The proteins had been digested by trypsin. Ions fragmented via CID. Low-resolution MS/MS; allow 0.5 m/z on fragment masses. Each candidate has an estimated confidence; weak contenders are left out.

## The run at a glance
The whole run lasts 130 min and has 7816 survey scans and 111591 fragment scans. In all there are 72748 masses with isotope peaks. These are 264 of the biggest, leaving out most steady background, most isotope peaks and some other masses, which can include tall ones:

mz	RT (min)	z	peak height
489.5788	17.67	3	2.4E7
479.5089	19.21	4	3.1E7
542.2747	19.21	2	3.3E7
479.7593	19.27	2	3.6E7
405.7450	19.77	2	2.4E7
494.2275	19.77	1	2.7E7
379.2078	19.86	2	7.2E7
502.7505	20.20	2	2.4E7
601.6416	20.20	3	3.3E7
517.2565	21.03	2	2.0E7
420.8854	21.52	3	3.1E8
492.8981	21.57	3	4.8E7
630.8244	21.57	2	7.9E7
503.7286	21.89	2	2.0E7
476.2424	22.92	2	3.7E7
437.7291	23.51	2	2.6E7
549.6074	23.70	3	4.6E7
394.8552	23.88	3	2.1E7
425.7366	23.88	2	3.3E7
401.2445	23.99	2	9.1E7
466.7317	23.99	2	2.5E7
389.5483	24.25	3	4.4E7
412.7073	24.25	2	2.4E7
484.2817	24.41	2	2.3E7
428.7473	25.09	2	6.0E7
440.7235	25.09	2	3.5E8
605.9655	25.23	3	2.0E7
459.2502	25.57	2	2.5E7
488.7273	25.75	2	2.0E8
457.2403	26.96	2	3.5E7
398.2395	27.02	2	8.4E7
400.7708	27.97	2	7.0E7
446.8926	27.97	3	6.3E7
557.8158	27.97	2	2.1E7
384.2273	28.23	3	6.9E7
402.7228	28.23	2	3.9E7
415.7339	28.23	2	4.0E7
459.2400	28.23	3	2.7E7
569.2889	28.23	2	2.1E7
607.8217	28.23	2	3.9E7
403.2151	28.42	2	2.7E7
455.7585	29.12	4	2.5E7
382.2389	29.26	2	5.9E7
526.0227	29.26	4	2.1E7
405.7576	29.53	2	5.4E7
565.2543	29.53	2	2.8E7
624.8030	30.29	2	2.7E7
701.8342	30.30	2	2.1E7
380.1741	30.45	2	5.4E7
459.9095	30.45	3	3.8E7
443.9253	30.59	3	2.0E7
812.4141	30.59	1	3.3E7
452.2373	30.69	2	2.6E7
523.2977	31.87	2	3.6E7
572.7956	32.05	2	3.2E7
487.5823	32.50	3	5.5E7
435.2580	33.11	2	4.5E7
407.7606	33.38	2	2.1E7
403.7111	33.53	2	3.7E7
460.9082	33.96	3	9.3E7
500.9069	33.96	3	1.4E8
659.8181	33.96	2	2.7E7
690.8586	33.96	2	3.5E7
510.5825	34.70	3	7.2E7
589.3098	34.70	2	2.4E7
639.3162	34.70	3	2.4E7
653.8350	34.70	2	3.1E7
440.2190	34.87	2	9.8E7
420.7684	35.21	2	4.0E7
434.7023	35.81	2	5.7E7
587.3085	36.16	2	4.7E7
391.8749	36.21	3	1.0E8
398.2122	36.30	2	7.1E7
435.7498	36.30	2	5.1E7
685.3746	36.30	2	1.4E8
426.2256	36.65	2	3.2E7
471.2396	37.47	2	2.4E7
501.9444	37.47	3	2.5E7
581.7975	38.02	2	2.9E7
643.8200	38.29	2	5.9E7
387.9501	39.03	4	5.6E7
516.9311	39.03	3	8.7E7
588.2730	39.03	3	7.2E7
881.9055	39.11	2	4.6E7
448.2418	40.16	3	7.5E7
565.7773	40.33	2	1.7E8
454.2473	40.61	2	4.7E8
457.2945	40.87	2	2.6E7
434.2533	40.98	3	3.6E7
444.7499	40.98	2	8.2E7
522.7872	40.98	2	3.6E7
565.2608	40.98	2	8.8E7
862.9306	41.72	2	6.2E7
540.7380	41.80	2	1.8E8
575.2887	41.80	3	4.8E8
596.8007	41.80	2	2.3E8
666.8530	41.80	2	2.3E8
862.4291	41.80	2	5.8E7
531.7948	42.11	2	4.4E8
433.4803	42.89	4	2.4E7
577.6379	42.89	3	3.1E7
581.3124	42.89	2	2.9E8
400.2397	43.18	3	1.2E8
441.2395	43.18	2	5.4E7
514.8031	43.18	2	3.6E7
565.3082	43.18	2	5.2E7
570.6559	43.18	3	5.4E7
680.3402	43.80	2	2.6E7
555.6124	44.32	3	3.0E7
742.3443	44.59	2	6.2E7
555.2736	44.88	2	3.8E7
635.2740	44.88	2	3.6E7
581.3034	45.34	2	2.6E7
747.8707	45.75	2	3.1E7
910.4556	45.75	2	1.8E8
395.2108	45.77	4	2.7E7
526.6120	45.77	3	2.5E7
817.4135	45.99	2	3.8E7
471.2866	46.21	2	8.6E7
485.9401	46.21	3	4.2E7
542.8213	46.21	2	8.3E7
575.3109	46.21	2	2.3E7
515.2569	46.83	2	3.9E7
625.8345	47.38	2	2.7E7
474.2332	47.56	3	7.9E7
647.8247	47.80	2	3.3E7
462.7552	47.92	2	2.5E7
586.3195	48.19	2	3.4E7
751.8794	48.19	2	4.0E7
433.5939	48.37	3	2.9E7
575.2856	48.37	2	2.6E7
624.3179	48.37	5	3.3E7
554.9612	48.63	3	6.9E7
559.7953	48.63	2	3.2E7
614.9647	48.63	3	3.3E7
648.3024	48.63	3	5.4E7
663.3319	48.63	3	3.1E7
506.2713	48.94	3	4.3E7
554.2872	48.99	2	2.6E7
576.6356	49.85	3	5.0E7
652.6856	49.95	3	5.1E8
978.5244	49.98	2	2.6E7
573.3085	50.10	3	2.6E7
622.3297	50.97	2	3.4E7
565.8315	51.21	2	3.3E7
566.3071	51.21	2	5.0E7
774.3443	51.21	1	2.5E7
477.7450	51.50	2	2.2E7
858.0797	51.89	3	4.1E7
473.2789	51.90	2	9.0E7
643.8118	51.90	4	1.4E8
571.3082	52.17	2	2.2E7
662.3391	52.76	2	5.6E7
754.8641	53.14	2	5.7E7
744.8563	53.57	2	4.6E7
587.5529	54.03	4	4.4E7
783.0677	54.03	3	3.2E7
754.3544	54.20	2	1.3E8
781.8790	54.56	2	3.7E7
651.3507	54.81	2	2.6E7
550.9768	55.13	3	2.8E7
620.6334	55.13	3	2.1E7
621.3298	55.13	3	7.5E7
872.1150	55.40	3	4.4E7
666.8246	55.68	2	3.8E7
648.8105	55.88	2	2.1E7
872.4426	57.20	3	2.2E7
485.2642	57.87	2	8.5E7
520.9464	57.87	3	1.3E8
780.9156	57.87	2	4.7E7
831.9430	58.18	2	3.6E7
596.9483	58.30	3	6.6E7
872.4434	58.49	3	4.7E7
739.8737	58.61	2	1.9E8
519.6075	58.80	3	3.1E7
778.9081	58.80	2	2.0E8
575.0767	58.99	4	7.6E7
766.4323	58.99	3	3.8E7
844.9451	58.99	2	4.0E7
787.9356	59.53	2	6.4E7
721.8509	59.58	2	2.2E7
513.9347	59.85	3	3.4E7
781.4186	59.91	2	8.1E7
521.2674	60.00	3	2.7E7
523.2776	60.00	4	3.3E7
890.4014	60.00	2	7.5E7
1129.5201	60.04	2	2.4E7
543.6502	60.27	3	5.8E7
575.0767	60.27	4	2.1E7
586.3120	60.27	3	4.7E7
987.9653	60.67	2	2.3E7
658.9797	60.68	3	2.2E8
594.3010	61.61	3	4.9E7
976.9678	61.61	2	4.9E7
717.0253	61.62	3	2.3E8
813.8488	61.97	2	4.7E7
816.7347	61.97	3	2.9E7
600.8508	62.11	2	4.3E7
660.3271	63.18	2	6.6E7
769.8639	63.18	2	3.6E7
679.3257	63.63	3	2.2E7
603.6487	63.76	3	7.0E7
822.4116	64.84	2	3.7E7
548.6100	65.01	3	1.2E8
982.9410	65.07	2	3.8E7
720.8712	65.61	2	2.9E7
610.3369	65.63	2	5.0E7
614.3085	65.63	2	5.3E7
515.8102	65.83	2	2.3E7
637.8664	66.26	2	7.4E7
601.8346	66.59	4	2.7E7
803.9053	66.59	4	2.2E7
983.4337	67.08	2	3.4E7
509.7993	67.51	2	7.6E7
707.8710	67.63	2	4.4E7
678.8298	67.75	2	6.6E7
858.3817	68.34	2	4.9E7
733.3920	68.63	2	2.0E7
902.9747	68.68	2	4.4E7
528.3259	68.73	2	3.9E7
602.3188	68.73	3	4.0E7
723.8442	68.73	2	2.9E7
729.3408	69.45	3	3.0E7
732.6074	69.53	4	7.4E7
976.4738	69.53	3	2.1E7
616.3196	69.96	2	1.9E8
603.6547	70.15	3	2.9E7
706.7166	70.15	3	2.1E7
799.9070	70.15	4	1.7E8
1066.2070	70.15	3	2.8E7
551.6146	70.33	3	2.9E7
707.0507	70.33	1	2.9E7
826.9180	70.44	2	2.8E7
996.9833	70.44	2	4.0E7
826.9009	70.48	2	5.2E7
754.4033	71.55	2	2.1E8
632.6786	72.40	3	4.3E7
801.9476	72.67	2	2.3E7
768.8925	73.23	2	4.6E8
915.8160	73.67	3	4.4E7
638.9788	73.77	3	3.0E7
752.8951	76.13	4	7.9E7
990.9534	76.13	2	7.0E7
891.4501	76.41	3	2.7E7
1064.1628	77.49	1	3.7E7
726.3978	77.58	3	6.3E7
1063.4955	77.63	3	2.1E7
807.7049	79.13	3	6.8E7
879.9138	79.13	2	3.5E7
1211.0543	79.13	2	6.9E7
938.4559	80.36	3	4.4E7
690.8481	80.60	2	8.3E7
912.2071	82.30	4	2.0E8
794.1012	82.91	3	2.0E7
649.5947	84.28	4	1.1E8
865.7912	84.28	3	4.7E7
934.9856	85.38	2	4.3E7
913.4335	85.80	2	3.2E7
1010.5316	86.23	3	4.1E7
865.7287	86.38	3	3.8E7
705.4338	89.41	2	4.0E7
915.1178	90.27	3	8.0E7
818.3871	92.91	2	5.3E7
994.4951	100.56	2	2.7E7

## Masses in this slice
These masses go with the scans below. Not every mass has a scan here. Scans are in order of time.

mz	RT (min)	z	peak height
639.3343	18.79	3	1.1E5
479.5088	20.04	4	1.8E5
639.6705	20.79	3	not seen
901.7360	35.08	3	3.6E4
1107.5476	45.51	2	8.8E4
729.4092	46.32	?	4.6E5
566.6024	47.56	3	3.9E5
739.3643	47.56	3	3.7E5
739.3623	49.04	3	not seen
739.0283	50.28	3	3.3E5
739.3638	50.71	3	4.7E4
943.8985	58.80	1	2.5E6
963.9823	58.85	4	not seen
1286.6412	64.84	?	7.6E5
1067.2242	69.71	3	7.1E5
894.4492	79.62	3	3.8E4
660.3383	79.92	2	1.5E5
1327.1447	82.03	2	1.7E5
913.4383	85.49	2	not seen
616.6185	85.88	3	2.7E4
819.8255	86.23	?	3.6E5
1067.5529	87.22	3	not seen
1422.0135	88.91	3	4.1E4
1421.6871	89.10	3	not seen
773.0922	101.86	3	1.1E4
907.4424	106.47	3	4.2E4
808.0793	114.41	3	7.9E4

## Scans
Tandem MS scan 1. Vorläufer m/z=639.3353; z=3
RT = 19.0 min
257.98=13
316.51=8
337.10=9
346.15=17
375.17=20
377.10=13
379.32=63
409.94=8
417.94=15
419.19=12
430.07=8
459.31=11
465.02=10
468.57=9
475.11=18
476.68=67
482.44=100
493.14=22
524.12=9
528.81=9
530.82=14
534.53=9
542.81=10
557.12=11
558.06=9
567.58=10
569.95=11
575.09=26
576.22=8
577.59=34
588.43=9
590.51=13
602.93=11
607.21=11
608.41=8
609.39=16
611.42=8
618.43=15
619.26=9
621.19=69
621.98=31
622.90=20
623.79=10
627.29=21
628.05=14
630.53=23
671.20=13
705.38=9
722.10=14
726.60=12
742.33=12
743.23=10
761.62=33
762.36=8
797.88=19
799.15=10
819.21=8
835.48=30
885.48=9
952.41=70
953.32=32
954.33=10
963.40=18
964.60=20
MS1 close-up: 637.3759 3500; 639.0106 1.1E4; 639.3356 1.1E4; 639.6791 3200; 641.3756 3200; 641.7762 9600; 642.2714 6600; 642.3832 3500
Fragment matches:
- 671.20: y6
- 742.33: y7
- 952.41: y9
- 476.68: y9^2
- 835.48: b8
- 964.60: b9
- 705.38: b7-17
- 885.48: b17^2 or y17-18^2
- 953.32: y9 M+1
Assignment: KGQHAAEIQ[Deamidated]PLAQSHATK
Chance of being right: 0.75
Close rivals: KGQHAAEIQPLAQSHATK at M+1 [0.15]
The extra dalton could be deamidation or an isotope peak.

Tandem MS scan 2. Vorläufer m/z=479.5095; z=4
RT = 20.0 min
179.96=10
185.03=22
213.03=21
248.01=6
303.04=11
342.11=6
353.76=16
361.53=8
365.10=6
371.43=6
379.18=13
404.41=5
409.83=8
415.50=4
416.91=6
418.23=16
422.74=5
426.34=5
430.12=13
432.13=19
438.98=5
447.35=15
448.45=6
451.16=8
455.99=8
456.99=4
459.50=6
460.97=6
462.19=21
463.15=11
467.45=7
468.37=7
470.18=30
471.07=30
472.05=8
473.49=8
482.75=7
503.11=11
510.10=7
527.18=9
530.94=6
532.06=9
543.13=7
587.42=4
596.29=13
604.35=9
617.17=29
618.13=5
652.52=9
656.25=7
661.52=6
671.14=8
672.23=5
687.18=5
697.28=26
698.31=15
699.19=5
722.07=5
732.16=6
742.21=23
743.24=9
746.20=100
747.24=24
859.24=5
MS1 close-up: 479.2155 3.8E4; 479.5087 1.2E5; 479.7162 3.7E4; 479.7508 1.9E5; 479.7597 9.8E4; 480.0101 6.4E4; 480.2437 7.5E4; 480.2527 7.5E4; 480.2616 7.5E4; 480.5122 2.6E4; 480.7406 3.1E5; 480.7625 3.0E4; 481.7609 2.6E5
Fragment matches:
- 742.21: y7
- 697.28: y13^2
- 451.16: b4
- 418.23: b8^2
- 530.94: b10^2
- 587.42: b11^2
- 743.24: y7 M+1
Assignment: KGQHAAEIQPLAQSHATK
Chance of being right: 0.99

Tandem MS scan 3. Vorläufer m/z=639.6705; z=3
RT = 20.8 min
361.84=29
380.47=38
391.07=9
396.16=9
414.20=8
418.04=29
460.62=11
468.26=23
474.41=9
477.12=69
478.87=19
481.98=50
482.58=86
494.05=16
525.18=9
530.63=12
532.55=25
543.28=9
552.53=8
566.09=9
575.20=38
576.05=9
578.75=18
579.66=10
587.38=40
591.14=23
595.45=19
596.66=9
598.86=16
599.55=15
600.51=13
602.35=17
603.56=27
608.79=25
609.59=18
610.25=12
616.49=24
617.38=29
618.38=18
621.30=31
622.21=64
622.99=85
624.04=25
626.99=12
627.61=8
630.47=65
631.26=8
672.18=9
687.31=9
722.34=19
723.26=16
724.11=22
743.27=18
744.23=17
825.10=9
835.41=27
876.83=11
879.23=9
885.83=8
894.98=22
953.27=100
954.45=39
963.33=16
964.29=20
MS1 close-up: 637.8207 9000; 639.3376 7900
Fragment matches:
- 543.28: y5
- 672.18: y6
- 743.27: y7
- 953.27: y9
- 477.12: y9^2
- 722.34: b7
- 361.84: b7^2
- 835.41: b8
- 482.58: b9^2
- 587.38: b11^2
- 622.99: b12^2
- 687.31: b13^2
- 954.45: y9 M+1
Assignment: KGQHAAEIQPLAQ[Deamidated]SHATK at M+1
Chance of being right: 0.45
Close rivals: something else [0.55]

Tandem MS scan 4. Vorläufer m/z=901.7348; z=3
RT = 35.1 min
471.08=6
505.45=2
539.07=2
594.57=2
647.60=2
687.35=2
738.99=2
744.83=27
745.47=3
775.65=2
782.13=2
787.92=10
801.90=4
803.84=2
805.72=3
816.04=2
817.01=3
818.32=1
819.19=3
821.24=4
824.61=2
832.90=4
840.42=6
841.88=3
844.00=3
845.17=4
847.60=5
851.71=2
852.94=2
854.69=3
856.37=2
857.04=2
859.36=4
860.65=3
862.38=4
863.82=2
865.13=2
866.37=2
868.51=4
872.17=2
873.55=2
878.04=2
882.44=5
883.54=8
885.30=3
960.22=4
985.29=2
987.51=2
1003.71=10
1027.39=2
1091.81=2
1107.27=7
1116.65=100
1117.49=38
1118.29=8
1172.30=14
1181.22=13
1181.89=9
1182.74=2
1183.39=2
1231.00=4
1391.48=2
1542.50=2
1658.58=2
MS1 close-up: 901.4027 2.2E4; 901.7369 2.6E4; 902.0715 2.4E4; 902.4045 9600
Fragment matches:
- 960.22: y16^2
- 1003.71: y17^2
- 1116.65: y19^2
- 744.83: y19^3
- 1181.22: y20^2
- 471.08: b4
- 841.88: b15^2
- 1172.30: y20-18^2
- 832.90: b15-18^2
- 787.92: y20^3 or y13-17^2
Assignment: ELVEPESPTEEQEQGKENESEER at M+1
Chance of being right: 0.90

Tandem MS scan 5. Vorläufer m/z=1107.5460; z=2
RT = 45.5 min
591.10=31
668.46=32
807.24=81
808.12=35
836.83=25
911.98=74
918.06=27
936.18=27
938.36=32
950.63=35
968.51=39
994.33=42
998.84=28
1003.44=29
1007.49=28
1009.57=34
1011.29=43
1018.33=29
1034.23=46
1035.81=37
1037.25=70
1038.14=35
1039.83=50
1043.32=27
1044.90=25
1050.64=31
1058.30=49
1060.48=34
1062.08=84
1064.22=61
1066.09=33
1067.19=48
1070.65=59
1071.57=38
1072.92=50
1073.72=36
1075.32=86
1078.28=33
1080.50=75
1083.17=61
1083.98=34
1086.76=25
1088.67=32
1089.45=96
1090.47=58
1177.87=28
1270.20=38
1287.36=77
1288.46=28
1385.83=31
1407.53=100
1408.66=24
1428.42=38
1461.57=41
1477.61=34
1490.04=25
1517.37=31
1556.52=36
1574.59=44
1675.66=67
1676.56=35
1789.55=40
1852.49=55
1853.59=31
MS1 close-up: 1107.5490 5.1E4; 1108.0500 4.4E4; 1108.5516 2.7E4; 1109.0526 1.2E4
Fragment matches:
- 591.10: y5
- 807.24: y7
- 936.18: y8
- 1037.25: y9
- 1287.36: y11
- 1517.37: y13
- 1574.59: y14
- 1675.66: y15
- 994.33: y18^2
- 1064.22: b10
- 1407.53: b13
- 918.06: y8-18 or b17-18^2
- 808.12: y7 M+1
- 1038.14: y9 M+1
- 1288.46: y11 M+1
- 1408.66: b13 M+1
- 1676.56: y15 M+1
Assignment: ILAQITGTEHLTESENDNTK
Chance of being right: 0.99

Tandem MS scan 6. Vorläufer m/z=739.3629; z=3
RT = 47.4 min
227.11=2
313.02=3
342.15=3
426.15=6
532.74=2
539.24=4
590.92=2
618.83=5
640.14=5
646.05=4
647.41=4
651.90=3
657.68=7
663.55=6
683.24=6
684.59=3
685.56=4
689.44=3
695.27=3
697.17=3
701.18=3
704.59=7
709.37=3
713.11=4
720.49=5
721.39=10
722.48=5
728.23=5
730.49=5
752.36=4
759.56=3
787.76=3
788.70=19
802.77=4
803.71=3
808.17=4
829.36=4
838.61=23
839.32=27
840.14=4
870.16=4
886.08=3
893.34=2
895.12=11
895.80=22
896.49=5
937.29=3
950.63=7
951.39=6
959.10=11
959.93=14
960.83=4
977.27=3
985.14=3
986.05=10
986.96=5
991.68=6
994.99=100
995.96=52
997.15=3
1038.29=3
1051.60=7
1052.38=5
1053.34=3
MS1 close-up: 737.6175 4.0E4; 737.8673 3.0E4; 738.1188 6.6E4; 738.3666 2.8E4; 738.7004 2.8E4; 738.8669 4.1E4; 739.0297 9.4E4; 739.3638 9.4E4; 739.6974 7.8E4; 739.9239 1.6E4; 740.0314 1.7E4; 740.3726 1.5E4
Fragment matches:
- 721.39: y6
- 937.29: y8
- 1038.29: y9
- 709.37: y12^2
- 788.70: y14^2
- 839.32: y15^2
- 895.80: y16^2
- 959.93: y17^2
- 994.99: y18^2
- 1051.60: y19^2
- 227.11: b2
- 426.15: b4
- 539.24: b5
- 986.05: y18-18^2
- 722.48: y6 M+1
Assignment: ILAQITGTEHLTESENDN[Deamidated]TK at M+1
Chance of being right: 0.90

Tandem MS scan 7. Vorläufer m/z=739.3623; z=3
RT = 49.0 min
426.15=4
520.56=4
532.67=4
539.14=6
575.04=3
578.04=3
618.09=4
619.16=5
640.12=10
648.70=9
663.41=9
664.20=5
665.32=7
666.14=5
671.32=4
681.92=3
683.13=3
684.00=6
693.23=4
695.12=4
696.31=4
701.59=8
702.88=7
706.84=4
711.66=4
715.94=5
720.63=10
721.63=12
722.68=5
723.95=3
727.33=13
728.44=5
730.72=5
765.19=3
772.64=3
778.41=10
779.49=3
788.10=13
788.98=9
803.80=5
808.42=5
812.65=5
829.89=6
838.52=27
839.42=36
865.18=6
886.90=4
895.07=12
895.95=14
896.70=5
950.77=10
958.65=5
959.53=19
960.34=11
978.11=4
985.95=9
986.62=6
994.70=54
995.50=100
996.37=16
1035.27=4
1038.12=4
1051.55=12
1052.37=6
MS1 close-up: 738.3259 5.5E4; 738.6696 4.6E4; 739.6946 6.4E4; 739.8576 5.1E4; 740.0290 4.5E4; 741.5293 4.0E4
Fragment matches:
- 808.42: y7
- 959.53: y17^2
- 994.70: y18^2
- 1051.55: y19^2
- 701.59: y19^3
- 426.15: b4
- 985.95: y18-18^2
- 640.12: b12^2 or y17^3
Assignment: ILAQITGTEHLTESEN[Deamidated]DNTK at M+1
Chance of being right: 0.45
Close rivals: ILAQITGTEHLTESENDN[Deamidated]TK at M+1 [0.40]

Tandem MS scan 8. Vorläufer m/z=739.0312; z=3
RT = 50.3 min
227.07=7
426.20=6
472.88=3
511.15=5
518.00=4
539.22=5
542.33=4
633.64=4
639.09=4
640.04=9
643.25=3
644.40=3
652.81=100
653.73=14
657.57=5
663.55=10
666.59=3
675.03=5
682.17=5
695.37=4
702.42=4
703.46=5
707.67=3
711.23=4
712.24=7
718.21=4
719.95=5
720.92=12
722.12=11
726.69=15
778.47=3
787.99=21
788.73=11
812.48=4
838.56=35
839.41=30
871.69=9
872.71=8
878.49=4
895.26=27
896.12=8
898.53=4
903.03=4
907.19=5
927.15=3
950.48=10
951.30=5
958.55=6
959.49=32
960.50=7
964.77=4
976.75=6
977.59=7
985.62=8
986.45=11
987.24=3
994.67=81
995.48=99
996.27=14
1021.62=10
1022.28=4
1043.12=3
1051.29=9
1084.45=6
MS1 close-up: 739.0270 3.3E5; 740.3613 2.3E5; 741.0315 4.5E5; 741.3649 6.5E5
Fragment matches:
- 788.73: y14^2
- 838.56: y15^2
- 895.26: y16^2
- 959.49: y17^2
- 994.67: y18^2
- 1051.29: y19^2
- 227.07: b2
- 426.20: b4
- 539.22: b5
- 640.04: b12^2
- 812.48: b15^2
- 950.48: y17-18^2
Assignment: ILAQITGTEHLTESEN[Deamidated]DNTK
Chance of being right: 0.30
Close rivals: ILAQITGTEHLTESENDNTK at M+1 [0.25]; ILAQITGTEHLTESENDN[Deamidated]TK [0.25]; something else [0.20]

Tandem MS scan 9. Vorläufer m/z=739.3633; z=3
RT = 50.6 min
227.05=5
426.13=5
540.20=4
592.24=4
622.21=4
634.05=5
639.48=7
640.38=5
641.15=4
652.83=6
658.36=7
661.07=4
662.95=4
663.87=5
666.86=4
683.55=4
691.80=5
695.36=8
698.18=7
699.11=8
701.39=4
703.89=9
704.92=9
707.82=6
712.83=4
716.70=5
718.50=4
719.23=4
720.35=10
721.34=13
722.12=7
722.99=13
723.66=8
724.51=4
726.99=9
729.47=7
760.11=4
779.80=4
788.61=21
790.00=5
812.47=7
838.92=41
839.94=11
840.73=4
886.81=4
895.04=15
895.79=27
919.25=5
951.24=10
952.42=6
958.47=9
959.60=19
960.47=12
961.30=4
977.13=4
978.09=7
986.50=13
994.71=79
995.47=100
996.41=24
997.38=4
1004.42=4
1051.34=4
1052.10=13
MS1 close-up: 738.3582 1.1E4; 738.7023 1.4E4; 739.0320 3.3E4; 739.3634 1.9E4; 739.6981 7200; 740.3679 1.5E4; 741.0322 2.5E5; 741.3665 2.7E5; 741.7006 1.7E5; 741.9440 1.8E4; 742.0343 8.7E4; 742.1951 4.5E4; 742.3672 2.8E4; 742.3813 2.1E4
Fragment matches:
- 592.24: y5
- 721.34: y6
- 788.61: y14^2
- 838.92: y15^2
- 895.79: y16^2
- 959.60: y17^2
- 994.71: y18^2
- 227.05: b2
- 426.13: b4
- 812.47: b15^2
- 695.36: b13-18^2 or y19-18^3
Assignment: ILAQITGTEHLTESENDN[Deamidated]TK at M+1
Chance of being right: 0.90

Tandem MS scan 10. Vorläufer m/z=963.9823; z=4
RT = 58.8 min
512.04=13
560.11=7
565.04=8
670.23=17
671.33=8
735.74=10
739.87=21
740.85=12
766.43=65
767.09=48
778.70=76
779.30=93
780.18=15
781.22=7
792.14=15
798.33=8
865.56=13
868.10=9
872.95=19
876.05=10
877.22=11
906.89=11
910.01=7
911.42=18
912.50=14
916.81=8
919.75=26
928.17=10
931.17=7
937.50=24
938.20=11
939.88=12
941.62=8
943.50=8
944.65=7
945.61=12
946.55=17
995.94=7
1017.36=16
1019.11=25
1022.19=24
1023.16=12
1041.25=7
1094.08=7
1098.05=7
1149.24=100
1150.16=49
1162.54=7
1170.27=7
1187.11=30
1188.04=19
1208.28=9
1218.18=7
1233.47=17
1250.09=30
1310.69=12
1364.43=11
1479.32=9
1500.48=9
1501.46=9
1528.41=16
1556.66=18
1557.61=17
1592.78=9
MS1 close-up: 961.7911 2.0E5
Fragment matches:
- 670.23: y6
- 798.33: y7
- 1098.05: y19^2
- 1310.69: y23^2
- 512.04: b10^2
- 1022.19: b19^2
- 1250.09: b23^2
- 1592.78: y14-18
- 671.33: y6 M+1
Assignment: KGSPDQPQALPLPEQAQEQAQEQAQEQVQPKPLES at M+1
Chance of being right: 0.40
Close rivals: something else [0.60]

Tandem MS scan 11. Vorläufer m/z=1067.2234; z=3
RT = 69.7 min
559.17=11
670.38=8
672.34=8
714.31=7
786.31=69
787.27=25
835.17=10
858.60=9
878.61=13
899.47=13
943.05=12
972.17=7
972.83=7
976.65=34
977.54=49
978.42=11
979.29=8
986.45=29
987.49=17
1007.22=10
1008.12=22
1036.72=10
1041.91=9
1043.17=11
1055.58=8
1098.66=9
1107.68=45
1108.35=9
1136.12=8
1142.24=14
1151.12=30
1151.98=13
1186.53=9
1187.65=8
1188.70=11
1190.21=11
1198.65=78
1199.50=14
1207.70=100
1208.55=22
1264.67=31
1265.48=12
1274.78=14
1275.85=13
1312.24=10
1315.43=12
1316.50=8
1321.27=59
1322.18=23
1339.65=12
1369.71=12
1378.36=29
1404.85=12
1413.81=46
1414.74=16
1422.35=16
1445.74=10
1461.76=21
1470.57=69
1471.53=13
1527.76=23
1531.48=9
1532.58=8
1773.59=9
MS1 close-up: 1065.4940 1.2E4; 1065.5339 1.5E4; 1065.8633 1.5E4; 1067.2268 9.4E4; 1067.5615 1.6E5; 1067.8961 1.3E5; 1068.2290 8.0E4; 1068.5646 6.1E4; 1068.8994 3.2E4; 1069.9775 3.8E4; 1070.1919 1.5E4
Fragment matches:
- 559.17: y5
- 672.34: y6
- 786.31: y7
- 899.47: y8
- 986.45: y9
- 1186.53: y11
- 1422.35: y28^2
- 1339.65: b13
- 670.38: b13^2
- 835.17: b17^2
- 943.05: b19^2
- 1107.68: b22^2
- 1151.12: b23^2
- 1207.70: b24^2
- 1264.67: b25^2
- 1321.27: b26^2
- 1378.36: b27^2
- 1413.81: b28^2
- 1470.57: b29^2
- 1527.76: b30^2
- 1098.66: b22-18^2
- 1142.24: b23-18^2
- 1312.24: b26-18^2
- 1404.85: b28-18^2
- 878.61: b18^2 or y17-18^2
- 1198.65: b24-18^2 or a12
- 787.27: y7 M+1
- 1187.65: y11 M+1
Assignment: RTVPPAVTGVTFLSGGQSEEEASINLNAINK
Chance of being right: 0.99

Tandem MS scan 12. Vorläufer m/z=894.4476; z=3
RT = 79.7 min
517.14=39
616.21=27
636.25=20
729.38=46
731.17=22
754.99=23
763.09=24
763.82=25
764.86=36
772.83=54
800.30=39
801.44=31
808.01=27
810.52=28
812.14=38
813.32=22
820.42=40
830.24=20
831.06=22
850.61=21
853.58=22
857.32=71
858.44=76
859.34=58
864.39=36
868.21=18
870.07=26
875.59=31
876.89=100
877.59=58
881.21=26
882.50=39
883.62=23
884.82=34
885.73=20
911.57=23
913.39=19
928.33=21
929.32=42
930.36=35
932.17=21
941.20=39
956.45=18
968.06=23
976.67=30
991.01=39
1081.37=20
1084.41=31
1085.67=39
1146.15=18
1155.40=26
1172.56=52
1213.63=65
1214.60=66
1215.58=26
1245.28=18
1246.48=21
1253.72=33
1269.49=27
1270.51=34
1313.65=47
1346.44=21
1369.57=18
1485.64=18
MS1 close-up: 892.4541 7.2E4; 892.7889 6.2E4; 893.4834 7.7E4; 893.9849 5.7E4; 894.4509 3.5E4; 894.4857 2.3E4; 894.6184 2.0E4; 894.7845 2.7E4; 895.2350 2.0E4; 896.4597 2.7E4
Fragment matches:
- 729.38: y5
- 800.30: y6
- 928.33: y7
- 1155.40: y9
- 1270.51: b11
- 636.25: b11^2
- 763.82: b14^2
- 820.42: b15^2
- 876.89: b16^2
- 976.67: b18^2
- 1172.56: b21^2
- 1253.72: b22^2
- 932.17: b17-18^2
- 913.39: a8
- 941.20: b17^2 or b8
Assignment: LLNNGDKWEAEIAANIQADYLYR at M+1
Chance of being right: 0.40
Close rivals: LLNN[Deamidated]GDKWEAEIAANIQADYLYR [0.35]; LLN[Deamidated]NGDKWEAEIAANIQADYLYR [0.05]; LLNNGDKWEAEIAANIQ[Deamidated]ADYLYR [0.05]; something else [0.15]

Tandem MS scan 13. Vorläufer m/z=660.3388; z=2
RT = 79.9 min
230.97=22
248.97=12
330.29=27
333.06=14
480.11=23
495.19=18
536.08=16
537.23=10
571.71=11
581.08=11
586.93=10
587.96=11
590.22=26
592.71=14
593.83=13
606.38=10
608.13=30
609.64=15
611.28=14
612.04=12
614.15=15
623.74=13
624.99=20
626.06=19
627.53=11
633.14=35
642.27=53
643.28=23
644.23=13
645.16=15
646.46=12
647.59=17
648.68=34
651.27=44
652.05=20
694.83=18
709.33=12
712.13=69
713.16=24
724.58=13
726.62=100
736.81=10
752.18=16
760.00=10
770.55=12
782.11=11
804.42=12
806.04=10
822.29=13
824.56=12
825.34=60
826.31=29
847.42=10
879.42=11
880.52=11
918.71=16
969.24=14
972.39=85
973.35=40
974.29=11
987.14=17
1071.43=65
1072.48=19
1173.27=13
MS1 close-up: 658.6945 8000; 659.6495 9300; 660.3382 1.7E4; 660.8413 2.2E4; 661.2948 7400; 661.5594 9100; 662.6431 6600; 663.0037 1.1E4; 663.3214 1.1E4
Fragment matches:
- 333.06: y3
- 480.11: y4
- 611.28: y5
- 712.13: y6
- 825.34: y7
- 972.39: y8
- 1071.43: y9
- 586.93: y10^2
- 248.97: b2
- 495.19: b4
- 608.13: b5
- 709.33: b6
- 230.97: b2-18
- 590.22: b5-18
- 822.29: b7-18
- 651.27: prec-18^2
- 713.16: y6 M+1
- 826.31: y7 M+1
- 973.35: y8 M+1
- 1072.48: y9 M+1
Assignment: FTVFLTMFGEK
Chance of being right: 0.99

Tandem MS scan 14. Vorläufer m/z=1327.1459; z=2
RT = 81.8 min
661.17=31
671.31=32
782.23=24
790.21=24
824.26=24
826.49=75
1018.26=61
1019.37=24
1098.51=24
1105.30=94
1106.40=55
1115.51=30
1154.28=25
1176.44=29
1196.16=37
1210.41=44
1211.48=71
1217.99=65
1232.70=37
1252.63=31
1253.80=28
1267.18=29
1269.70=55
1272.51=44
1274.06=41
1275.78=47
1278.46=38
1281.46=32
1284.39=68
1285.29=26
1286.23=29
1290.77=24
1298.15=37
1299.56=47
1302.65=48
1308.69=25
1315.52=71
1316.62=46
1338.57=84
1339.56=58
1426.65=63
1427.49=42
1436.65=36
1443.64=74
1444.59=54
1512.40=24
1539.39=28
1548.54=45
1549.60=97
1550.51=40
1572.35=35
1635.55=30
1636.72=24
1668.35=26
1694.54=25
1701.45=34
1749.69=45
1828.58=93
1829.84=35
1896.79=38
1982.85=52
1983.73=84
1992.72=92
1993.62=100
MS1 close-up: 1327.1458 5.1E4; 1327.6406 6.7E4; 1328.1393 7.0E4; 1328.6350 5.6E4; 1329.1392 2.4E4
Fragment matches:
- 671.31: y6
- 1018.26: y9
- 1105.30: y10
- 1315.52: y12
- 1443.64: y13
- 1572.35: y14
- 1829.84: y16
- 1992.72: y17
- 1196.16: y20^2
- 661.17: b5
- 824.26: b6
- 1210.41: b9
- 1338.57: b10
- 1548.54: b12
- 1635.55: b13
- 1982.85: b16
- 782.23: y7-18
- 1019.37: y9 M+1
- 1106.40: y10 M+1
- 1316.62: y12 M+1
- 1339.56: b10 M+1
- 1444.59: y13 M+1
- 1636.72: b13 M+1
- 1993.62: y17 M+1
Assignment: YVWLVYEQEQPLSCDEPILSNK
Chance of being right: 0.90

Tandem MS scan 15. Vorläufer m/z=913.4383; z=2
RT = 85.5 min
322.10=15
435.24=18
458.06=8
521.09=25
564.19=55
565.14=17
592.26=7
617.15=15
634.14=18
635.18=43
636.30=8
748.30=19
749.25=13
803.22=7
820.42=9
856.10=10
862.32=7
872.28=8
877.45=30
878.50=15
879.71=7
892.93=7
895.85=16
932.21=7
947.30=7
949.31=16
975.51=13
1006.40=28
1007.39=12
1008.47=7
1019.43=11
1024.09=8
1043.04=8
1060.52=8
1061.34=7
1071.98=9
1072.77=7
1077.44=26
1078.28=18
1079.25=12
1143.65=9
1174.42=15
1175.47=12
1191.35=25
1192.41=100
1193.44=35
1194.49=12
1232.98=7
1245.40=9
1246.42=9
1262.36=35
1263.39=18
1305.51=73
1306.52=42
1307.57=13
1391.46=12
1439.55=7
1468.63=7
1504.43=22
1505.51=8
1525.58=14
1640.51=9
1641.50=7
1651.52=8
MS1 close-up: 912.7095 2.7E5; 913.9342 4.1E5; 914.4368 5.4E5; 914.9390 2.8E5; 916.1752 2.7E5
Fragment matches:
- 322.10: y2
- 435.24: y3
- 564.19: y4
- 635.18: y5
- 748.30: y6
- 877.45: y7
- 1006.40: y8
- 1077.44: y9
- 1192.41: y10
- 1305.51: y11
- 1468.63: y12
- 1525.58: y13
- 1640.51: y14
- 521.09: b5
- 634.14: b6
- 949.31: b9
- 1191.35: b11
- 1262.36: b12
- 1391.46: b13
- 1504.43: b14
- 1651.52: b15
- 617.15: b6-17
- 803.22: b8-17
- 932.21: b9-17
- 1245.40: b12-17
- 1174.42: y10-18 or b11-17
- 565.14: y4 M+1
- 636.30: y5 M+1
- 878.50: y7 M+1
- 1007.39: y8 M+1
- 1193.44: y10 M+1
- 1246.42: b12-17 M+1
- 1263.39: b12 M+1
- 1306.52: y11 M+1
- 1505.51: b14 M+1
- 1641.50: y14 M+1
Assignment: NADGYIDAEELAEIFR
Chance of being right: 0.99

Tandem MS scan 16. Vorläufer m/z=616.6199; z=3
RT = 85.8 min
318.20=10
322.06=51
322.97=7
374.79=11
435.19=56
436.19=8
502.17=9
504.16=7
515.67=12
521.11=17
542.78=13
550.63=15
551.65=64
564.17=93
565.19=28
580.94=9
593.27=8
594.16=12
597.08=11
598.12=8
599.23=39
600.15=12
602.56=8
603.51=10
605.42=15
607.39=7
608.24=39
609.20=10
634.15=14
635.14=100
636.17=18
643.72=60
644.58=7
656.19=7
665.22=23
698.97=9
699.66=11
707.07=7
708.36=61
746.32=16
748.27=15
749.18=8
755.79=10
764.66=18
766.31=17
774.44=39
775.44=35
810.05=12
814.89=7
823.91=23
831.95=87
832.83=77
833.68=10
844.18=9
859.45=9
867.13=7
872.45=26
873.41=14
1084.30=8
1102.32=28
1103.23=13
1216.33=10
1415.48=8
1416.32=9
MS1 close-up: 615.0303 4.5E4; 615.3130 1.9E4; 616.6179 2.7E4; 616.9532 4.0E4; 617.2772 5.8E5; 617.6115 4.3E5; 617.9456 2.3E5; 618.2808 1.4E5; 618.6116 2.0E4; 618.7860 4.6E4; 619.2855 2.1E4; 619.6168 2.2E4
Against scan 15, this peptide measures about 21.98 Da heavier. Recurring here: that scan's b5, b6, y2, y3, y4, y5 and y6.
Fragment matches:
- 322.06: y2
- 435.19: y3
- 564.17: y4
- 635.14: y5
- 318.20: y5^2
- 748.27: y6
- 374.79: y6^2
- 608.24: y10^2
- 746.32: y12^2
- 774.44: y13^2
- 831.95: y14^2
- 867.13: y15^2
- 521.11: b5
- 634.15: b6
- 707.07: b13^2
- 504.16: b5-17
- 550.63: b10^2 or y9^2
- 436.19: y3 M+1
- 565.19: y4 M+1
- 636.17: y5 M+1
Assignment: NADGYIDAEELAEIFR plus a sodium ion in place of a proton (+21.982 Da), site not determined
Chance of being right: 0.90

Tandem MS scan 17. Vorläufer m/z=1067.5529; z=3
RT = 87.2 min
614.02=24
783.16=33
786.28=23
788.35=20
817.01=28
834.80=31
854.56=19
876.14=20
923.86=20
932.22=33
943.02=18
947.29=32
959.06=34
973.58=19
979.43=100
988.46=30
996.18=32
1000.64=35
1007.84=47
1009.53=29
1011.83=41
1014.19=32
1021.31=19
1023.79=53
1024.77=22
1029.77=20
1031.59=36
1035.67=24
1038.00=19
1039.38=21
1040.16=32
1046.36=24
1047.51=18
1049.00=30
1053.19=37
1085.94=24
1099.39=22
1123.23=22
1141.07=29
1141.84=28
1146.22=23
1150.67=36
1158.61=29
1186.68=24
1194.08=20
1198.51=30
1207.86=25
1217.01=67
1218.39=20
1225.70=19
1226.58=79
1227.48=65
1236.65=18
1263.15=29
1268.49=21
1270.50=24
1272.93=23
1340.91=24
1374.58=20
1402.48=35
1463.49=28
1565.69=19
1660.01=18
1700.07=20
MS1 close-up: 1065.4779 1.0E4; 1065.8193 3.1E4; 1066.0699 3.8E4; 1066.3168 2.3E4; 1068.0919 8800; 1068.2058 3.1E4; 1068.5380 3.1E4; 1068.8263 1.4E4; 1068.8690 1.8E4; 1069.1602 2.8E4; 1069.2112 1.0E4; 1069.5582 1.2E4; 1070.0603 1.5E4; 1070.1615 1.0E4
Fragment matches: none made
Assignment: unidentified

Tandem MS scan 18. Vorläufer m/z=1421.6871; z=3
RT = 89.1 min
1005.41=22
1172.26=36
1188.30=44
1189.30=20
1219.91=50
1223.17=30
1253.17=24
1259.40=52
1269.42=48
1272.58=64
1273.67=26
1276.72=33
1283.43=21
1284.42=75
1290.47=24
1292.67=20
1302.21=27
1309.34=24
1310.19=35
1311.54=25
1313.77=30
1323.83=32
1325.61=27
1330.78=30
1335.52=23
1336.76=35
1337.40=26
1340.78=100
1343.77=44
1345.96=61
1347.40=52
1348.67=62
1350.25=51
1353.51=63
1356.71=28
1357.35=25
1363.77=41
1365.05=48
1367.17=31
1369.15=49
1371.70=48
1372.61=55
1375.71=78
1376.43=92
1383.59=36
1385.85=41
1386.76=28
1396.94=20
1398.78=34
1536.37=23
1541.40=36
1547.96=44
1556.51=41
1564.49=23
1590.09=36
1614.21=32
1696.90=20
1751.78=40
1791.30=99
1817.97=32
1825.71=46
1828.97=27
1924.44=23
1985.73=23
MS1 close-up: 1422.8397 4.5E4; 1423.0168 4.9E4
Fragment matches:
- 1188.30: y10
- 1259.40: y11
- 1219.91: y21^2
- 1284.42: y22^2
- 1369.15: y24^2
- 1541.40: y27^2
- 1791.30: y32^2
- 1825.71: b19
- 1751.78: b34^2
- 1696.90: y30^2 or b18
- 1189.30: y10 M+1
Assignment: LTVAGGAISTPLTDQTVAESQEAVFEC[Carbamidomethyl]EVANPESEGEWLK
Chance of being right: 0.60
Close rivals: something else [0.40]

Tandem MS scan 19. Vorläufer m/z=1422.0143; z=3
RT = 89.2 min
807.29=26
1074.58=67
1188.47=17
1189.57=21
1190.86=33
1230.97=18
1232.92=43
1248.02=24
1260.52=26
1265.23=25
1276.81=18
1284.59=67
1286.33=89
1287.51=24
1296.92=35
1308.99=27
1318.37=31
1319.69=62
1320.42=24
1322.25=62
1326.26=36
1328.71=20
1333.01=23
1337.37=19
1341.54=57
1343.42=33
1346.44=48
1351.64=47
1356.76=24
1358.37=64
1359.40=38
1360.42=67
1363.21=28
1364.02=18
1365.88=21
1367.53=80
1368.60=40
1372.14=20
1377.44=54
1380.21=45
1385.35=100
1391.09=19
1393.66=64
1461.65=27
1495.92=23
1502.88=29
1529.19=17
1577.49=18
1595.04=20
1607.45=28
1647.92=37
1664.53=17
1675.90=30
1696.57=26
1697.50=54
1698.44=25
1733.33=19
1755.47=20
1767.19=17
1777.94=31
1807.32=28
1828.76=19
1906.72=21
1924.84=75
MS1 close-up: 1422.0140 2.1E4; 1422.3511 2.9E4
Fragment matches:
- 1074.58: y9
- 1189.57: y10
- 1260.52: y11
- 1777.94: y15
- 1924.84: y16
- 1284.59: y22^2
- 1320.42: y23^2
- 1697.50: y30^2
- 1308.99: b26^2
- 1502.88: b29^2
- 1529.19: b30-18^2
Assignment: LTVAGGAISTPLTDQTVAESQEAVFEC[Carbamidomethyl]EVAN[Deamidated]PESEGEWLK
Chance of being right: 0.45
Close rivals: LTVAGGAISTPLTDQTVAESQEAVFEC[Carbamidomethyl]EVANPESEGEWLK at M+1 [0.10]; something else [0.45]
The extra dalton could be deamidation or an isotope peak.

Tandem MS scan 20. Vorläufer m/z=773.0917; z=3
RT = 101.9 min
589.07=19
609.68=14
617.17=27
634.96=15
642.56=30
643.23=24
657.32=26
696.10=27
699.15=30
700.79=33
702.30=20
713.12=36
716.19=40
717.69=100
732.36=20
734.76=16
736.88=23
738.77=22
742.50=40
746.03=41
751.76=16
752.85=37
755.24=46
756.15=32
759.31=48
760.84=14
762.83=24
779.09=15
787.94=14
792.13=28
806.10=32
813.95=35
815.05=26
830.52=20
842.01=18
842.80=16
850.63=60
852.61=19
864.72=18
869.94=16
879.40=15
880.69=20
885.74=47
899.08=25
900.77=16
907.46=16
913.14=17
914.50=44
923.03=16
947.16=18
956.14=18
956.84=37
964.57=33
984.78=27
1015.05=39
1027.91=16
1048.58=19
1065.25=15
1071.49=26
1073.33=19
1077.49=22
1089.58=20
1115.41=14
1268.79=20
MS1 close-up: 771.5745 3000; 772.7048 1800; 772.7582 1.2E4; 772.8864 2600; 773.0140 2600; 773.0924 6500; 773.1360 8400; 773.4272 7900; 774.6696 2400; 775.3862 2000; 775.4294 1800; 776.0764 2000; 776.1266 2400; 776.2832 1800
Fragment matches:
- 699.15: y7
- 850.63: y16^2
- 617.17: b6
- 634.96: b12^2
- 716.19: b13^2
- 751.76: b14^2
- 1015.05: b20^2
- 1071.49: b21^2
Assignment: TAAFLLPILSQIYADGPGEALR at M+1
Chance of being right: 0.55
Close rivals: something else [0.45]

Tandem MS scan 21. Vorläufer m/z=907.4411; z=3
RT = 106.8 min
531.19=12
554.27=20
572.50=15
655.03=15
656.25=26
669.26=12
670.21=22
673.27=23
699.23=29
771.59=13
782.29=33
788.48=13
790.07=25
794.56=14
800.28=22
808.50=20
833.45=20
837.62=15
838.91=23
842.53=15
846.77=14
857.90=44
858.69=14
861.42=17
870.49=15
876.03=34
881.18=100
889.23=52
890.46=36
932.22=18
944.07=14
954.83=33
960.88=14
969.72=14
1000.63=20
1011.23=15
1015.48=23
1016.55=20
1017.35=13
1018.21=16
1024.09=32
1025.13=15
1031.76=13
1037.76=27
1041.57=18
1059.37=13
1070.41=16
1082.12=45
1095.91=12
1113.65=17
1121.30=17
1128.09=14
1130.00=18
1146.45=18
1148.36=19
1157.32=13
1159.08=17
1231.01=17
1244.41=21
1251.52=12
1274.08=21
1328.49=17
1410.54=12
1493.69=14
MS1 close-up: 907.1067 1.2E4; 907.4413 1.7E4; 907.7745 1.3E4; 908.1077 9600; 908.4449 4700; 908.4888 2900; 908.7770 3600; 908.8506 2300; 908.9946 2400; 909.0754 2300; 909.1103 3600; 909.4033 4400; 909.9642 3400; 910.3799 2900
Fragment matches:
- 554.27: y4
- 669.26: y5
- 782.29: y6
- 889.23: y15^2
- 1024.09: y18^2
- 673.27: b6
- 1070.41: b10
- 969.72: b18^2
- 1157.32: b21^2
Assignment: IMTLVDPN[Deamidated]GQGTVTFQSFIDFMTR at M+1
Chance of being right: 0.40
Close rivals: something else [0.60]

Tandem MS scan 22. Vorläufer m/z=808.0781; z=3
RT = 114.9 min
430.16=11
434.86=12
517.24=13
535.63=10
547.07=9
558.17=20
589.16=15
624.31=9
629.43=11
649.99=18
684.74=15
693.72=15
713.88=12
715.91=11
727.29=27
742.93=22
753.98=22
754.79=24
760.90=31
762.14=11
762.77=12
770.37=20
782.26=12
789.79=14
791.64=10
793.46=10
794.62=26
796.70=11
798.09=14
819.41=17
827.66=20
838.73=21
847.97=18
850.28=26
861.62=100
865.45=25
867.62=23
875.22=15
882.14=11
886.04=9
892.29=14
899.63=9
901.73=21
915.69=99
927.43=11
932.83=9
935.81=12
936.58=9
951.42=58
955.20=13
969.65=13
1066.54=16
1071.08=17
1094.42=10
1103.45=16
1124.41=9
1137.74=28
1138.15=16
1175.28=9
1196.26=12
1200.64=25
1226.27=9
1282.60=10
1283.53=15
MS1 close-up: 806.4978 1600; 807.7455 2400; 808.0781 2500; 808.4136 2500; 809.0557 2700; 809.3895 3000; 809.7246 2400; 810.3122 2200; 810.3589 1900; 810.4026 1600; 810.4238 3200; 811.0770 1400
Fragment matches: none made
Assignment: not identified

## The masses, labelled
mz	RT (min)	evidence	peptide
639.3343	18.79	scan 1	KGQHAAEIQ[Deamidated]PLAQSHATK (uncertain)
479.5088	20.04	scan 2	KGQHAAEIQPLAQSHATK
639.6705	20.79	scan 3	KGQHAAEIQPLAQ[Deamidated]SHATK at M+1 (only a guess)
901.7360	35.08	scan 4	ELVEPESPTEEQEQGKENESEER at M+1
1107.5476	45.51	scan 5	ILAQITGTEHLTESENDNTK
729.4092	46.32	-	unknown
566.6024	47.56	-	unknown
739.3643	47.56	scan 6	ILAQITGTEHLTESENDN[Deamidated]TK at M+1
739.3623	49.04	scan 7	ILAQITGTEHLTESEN[Deamidated]DNTK at M+1 (uncertain)
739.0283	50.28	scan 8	ILAQITGTEHLTESEN[Deamidated]DNTK (only a guess)
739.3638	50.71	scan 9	ILAQITGTEHLTESENDN[Deamidated]TK at M+1
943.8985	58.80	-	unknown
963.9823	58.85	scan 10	KGSPDQPQALPLPEQAQEQAQEQAQEQVQPKPLES at M+1 (only a guess)
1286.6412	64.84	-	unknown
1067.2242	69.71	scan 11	RTVPPAVTGVTFLSGGQSEEEASINLNAINK
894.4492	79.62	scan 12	LLNNGDKWEAEIAANIQADYLYR at M+1 (modification uncertain)
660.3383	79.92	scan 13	FTVFLTMFGEK
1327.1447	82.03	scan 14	YVWLVYEQEQPLSCDEPILSNK
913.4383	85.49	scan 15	NADGYIDAEELAEIFR
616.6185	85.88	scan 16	NADGYIDAEELAEIFR + a sodium ion in place of a proton (+21.982 Da) (site open)
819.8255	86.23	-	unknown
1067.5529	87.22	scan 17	unknown
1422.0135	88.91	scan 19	LTVAGGAISTPLTDQTVAESQEAVFEC[Carbamidomethyl]EVAN[Deamidated]PESEGEWLK (only a guess)
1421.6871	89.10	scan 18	LTVAGGAISTPLTDQTVAESQEAVFEC[Carbamidomethyl]EVANPESEGEWLK (uncertain)
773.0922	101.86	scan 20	TAAFLLPILSQIYADGPGEALR at M+1 (uncertain)
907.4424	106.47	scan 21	IMTLVDPN[Deamidated]GQGTVTFQSFIDFMTR at M+1 (only a guess)
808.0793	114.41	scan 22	unknown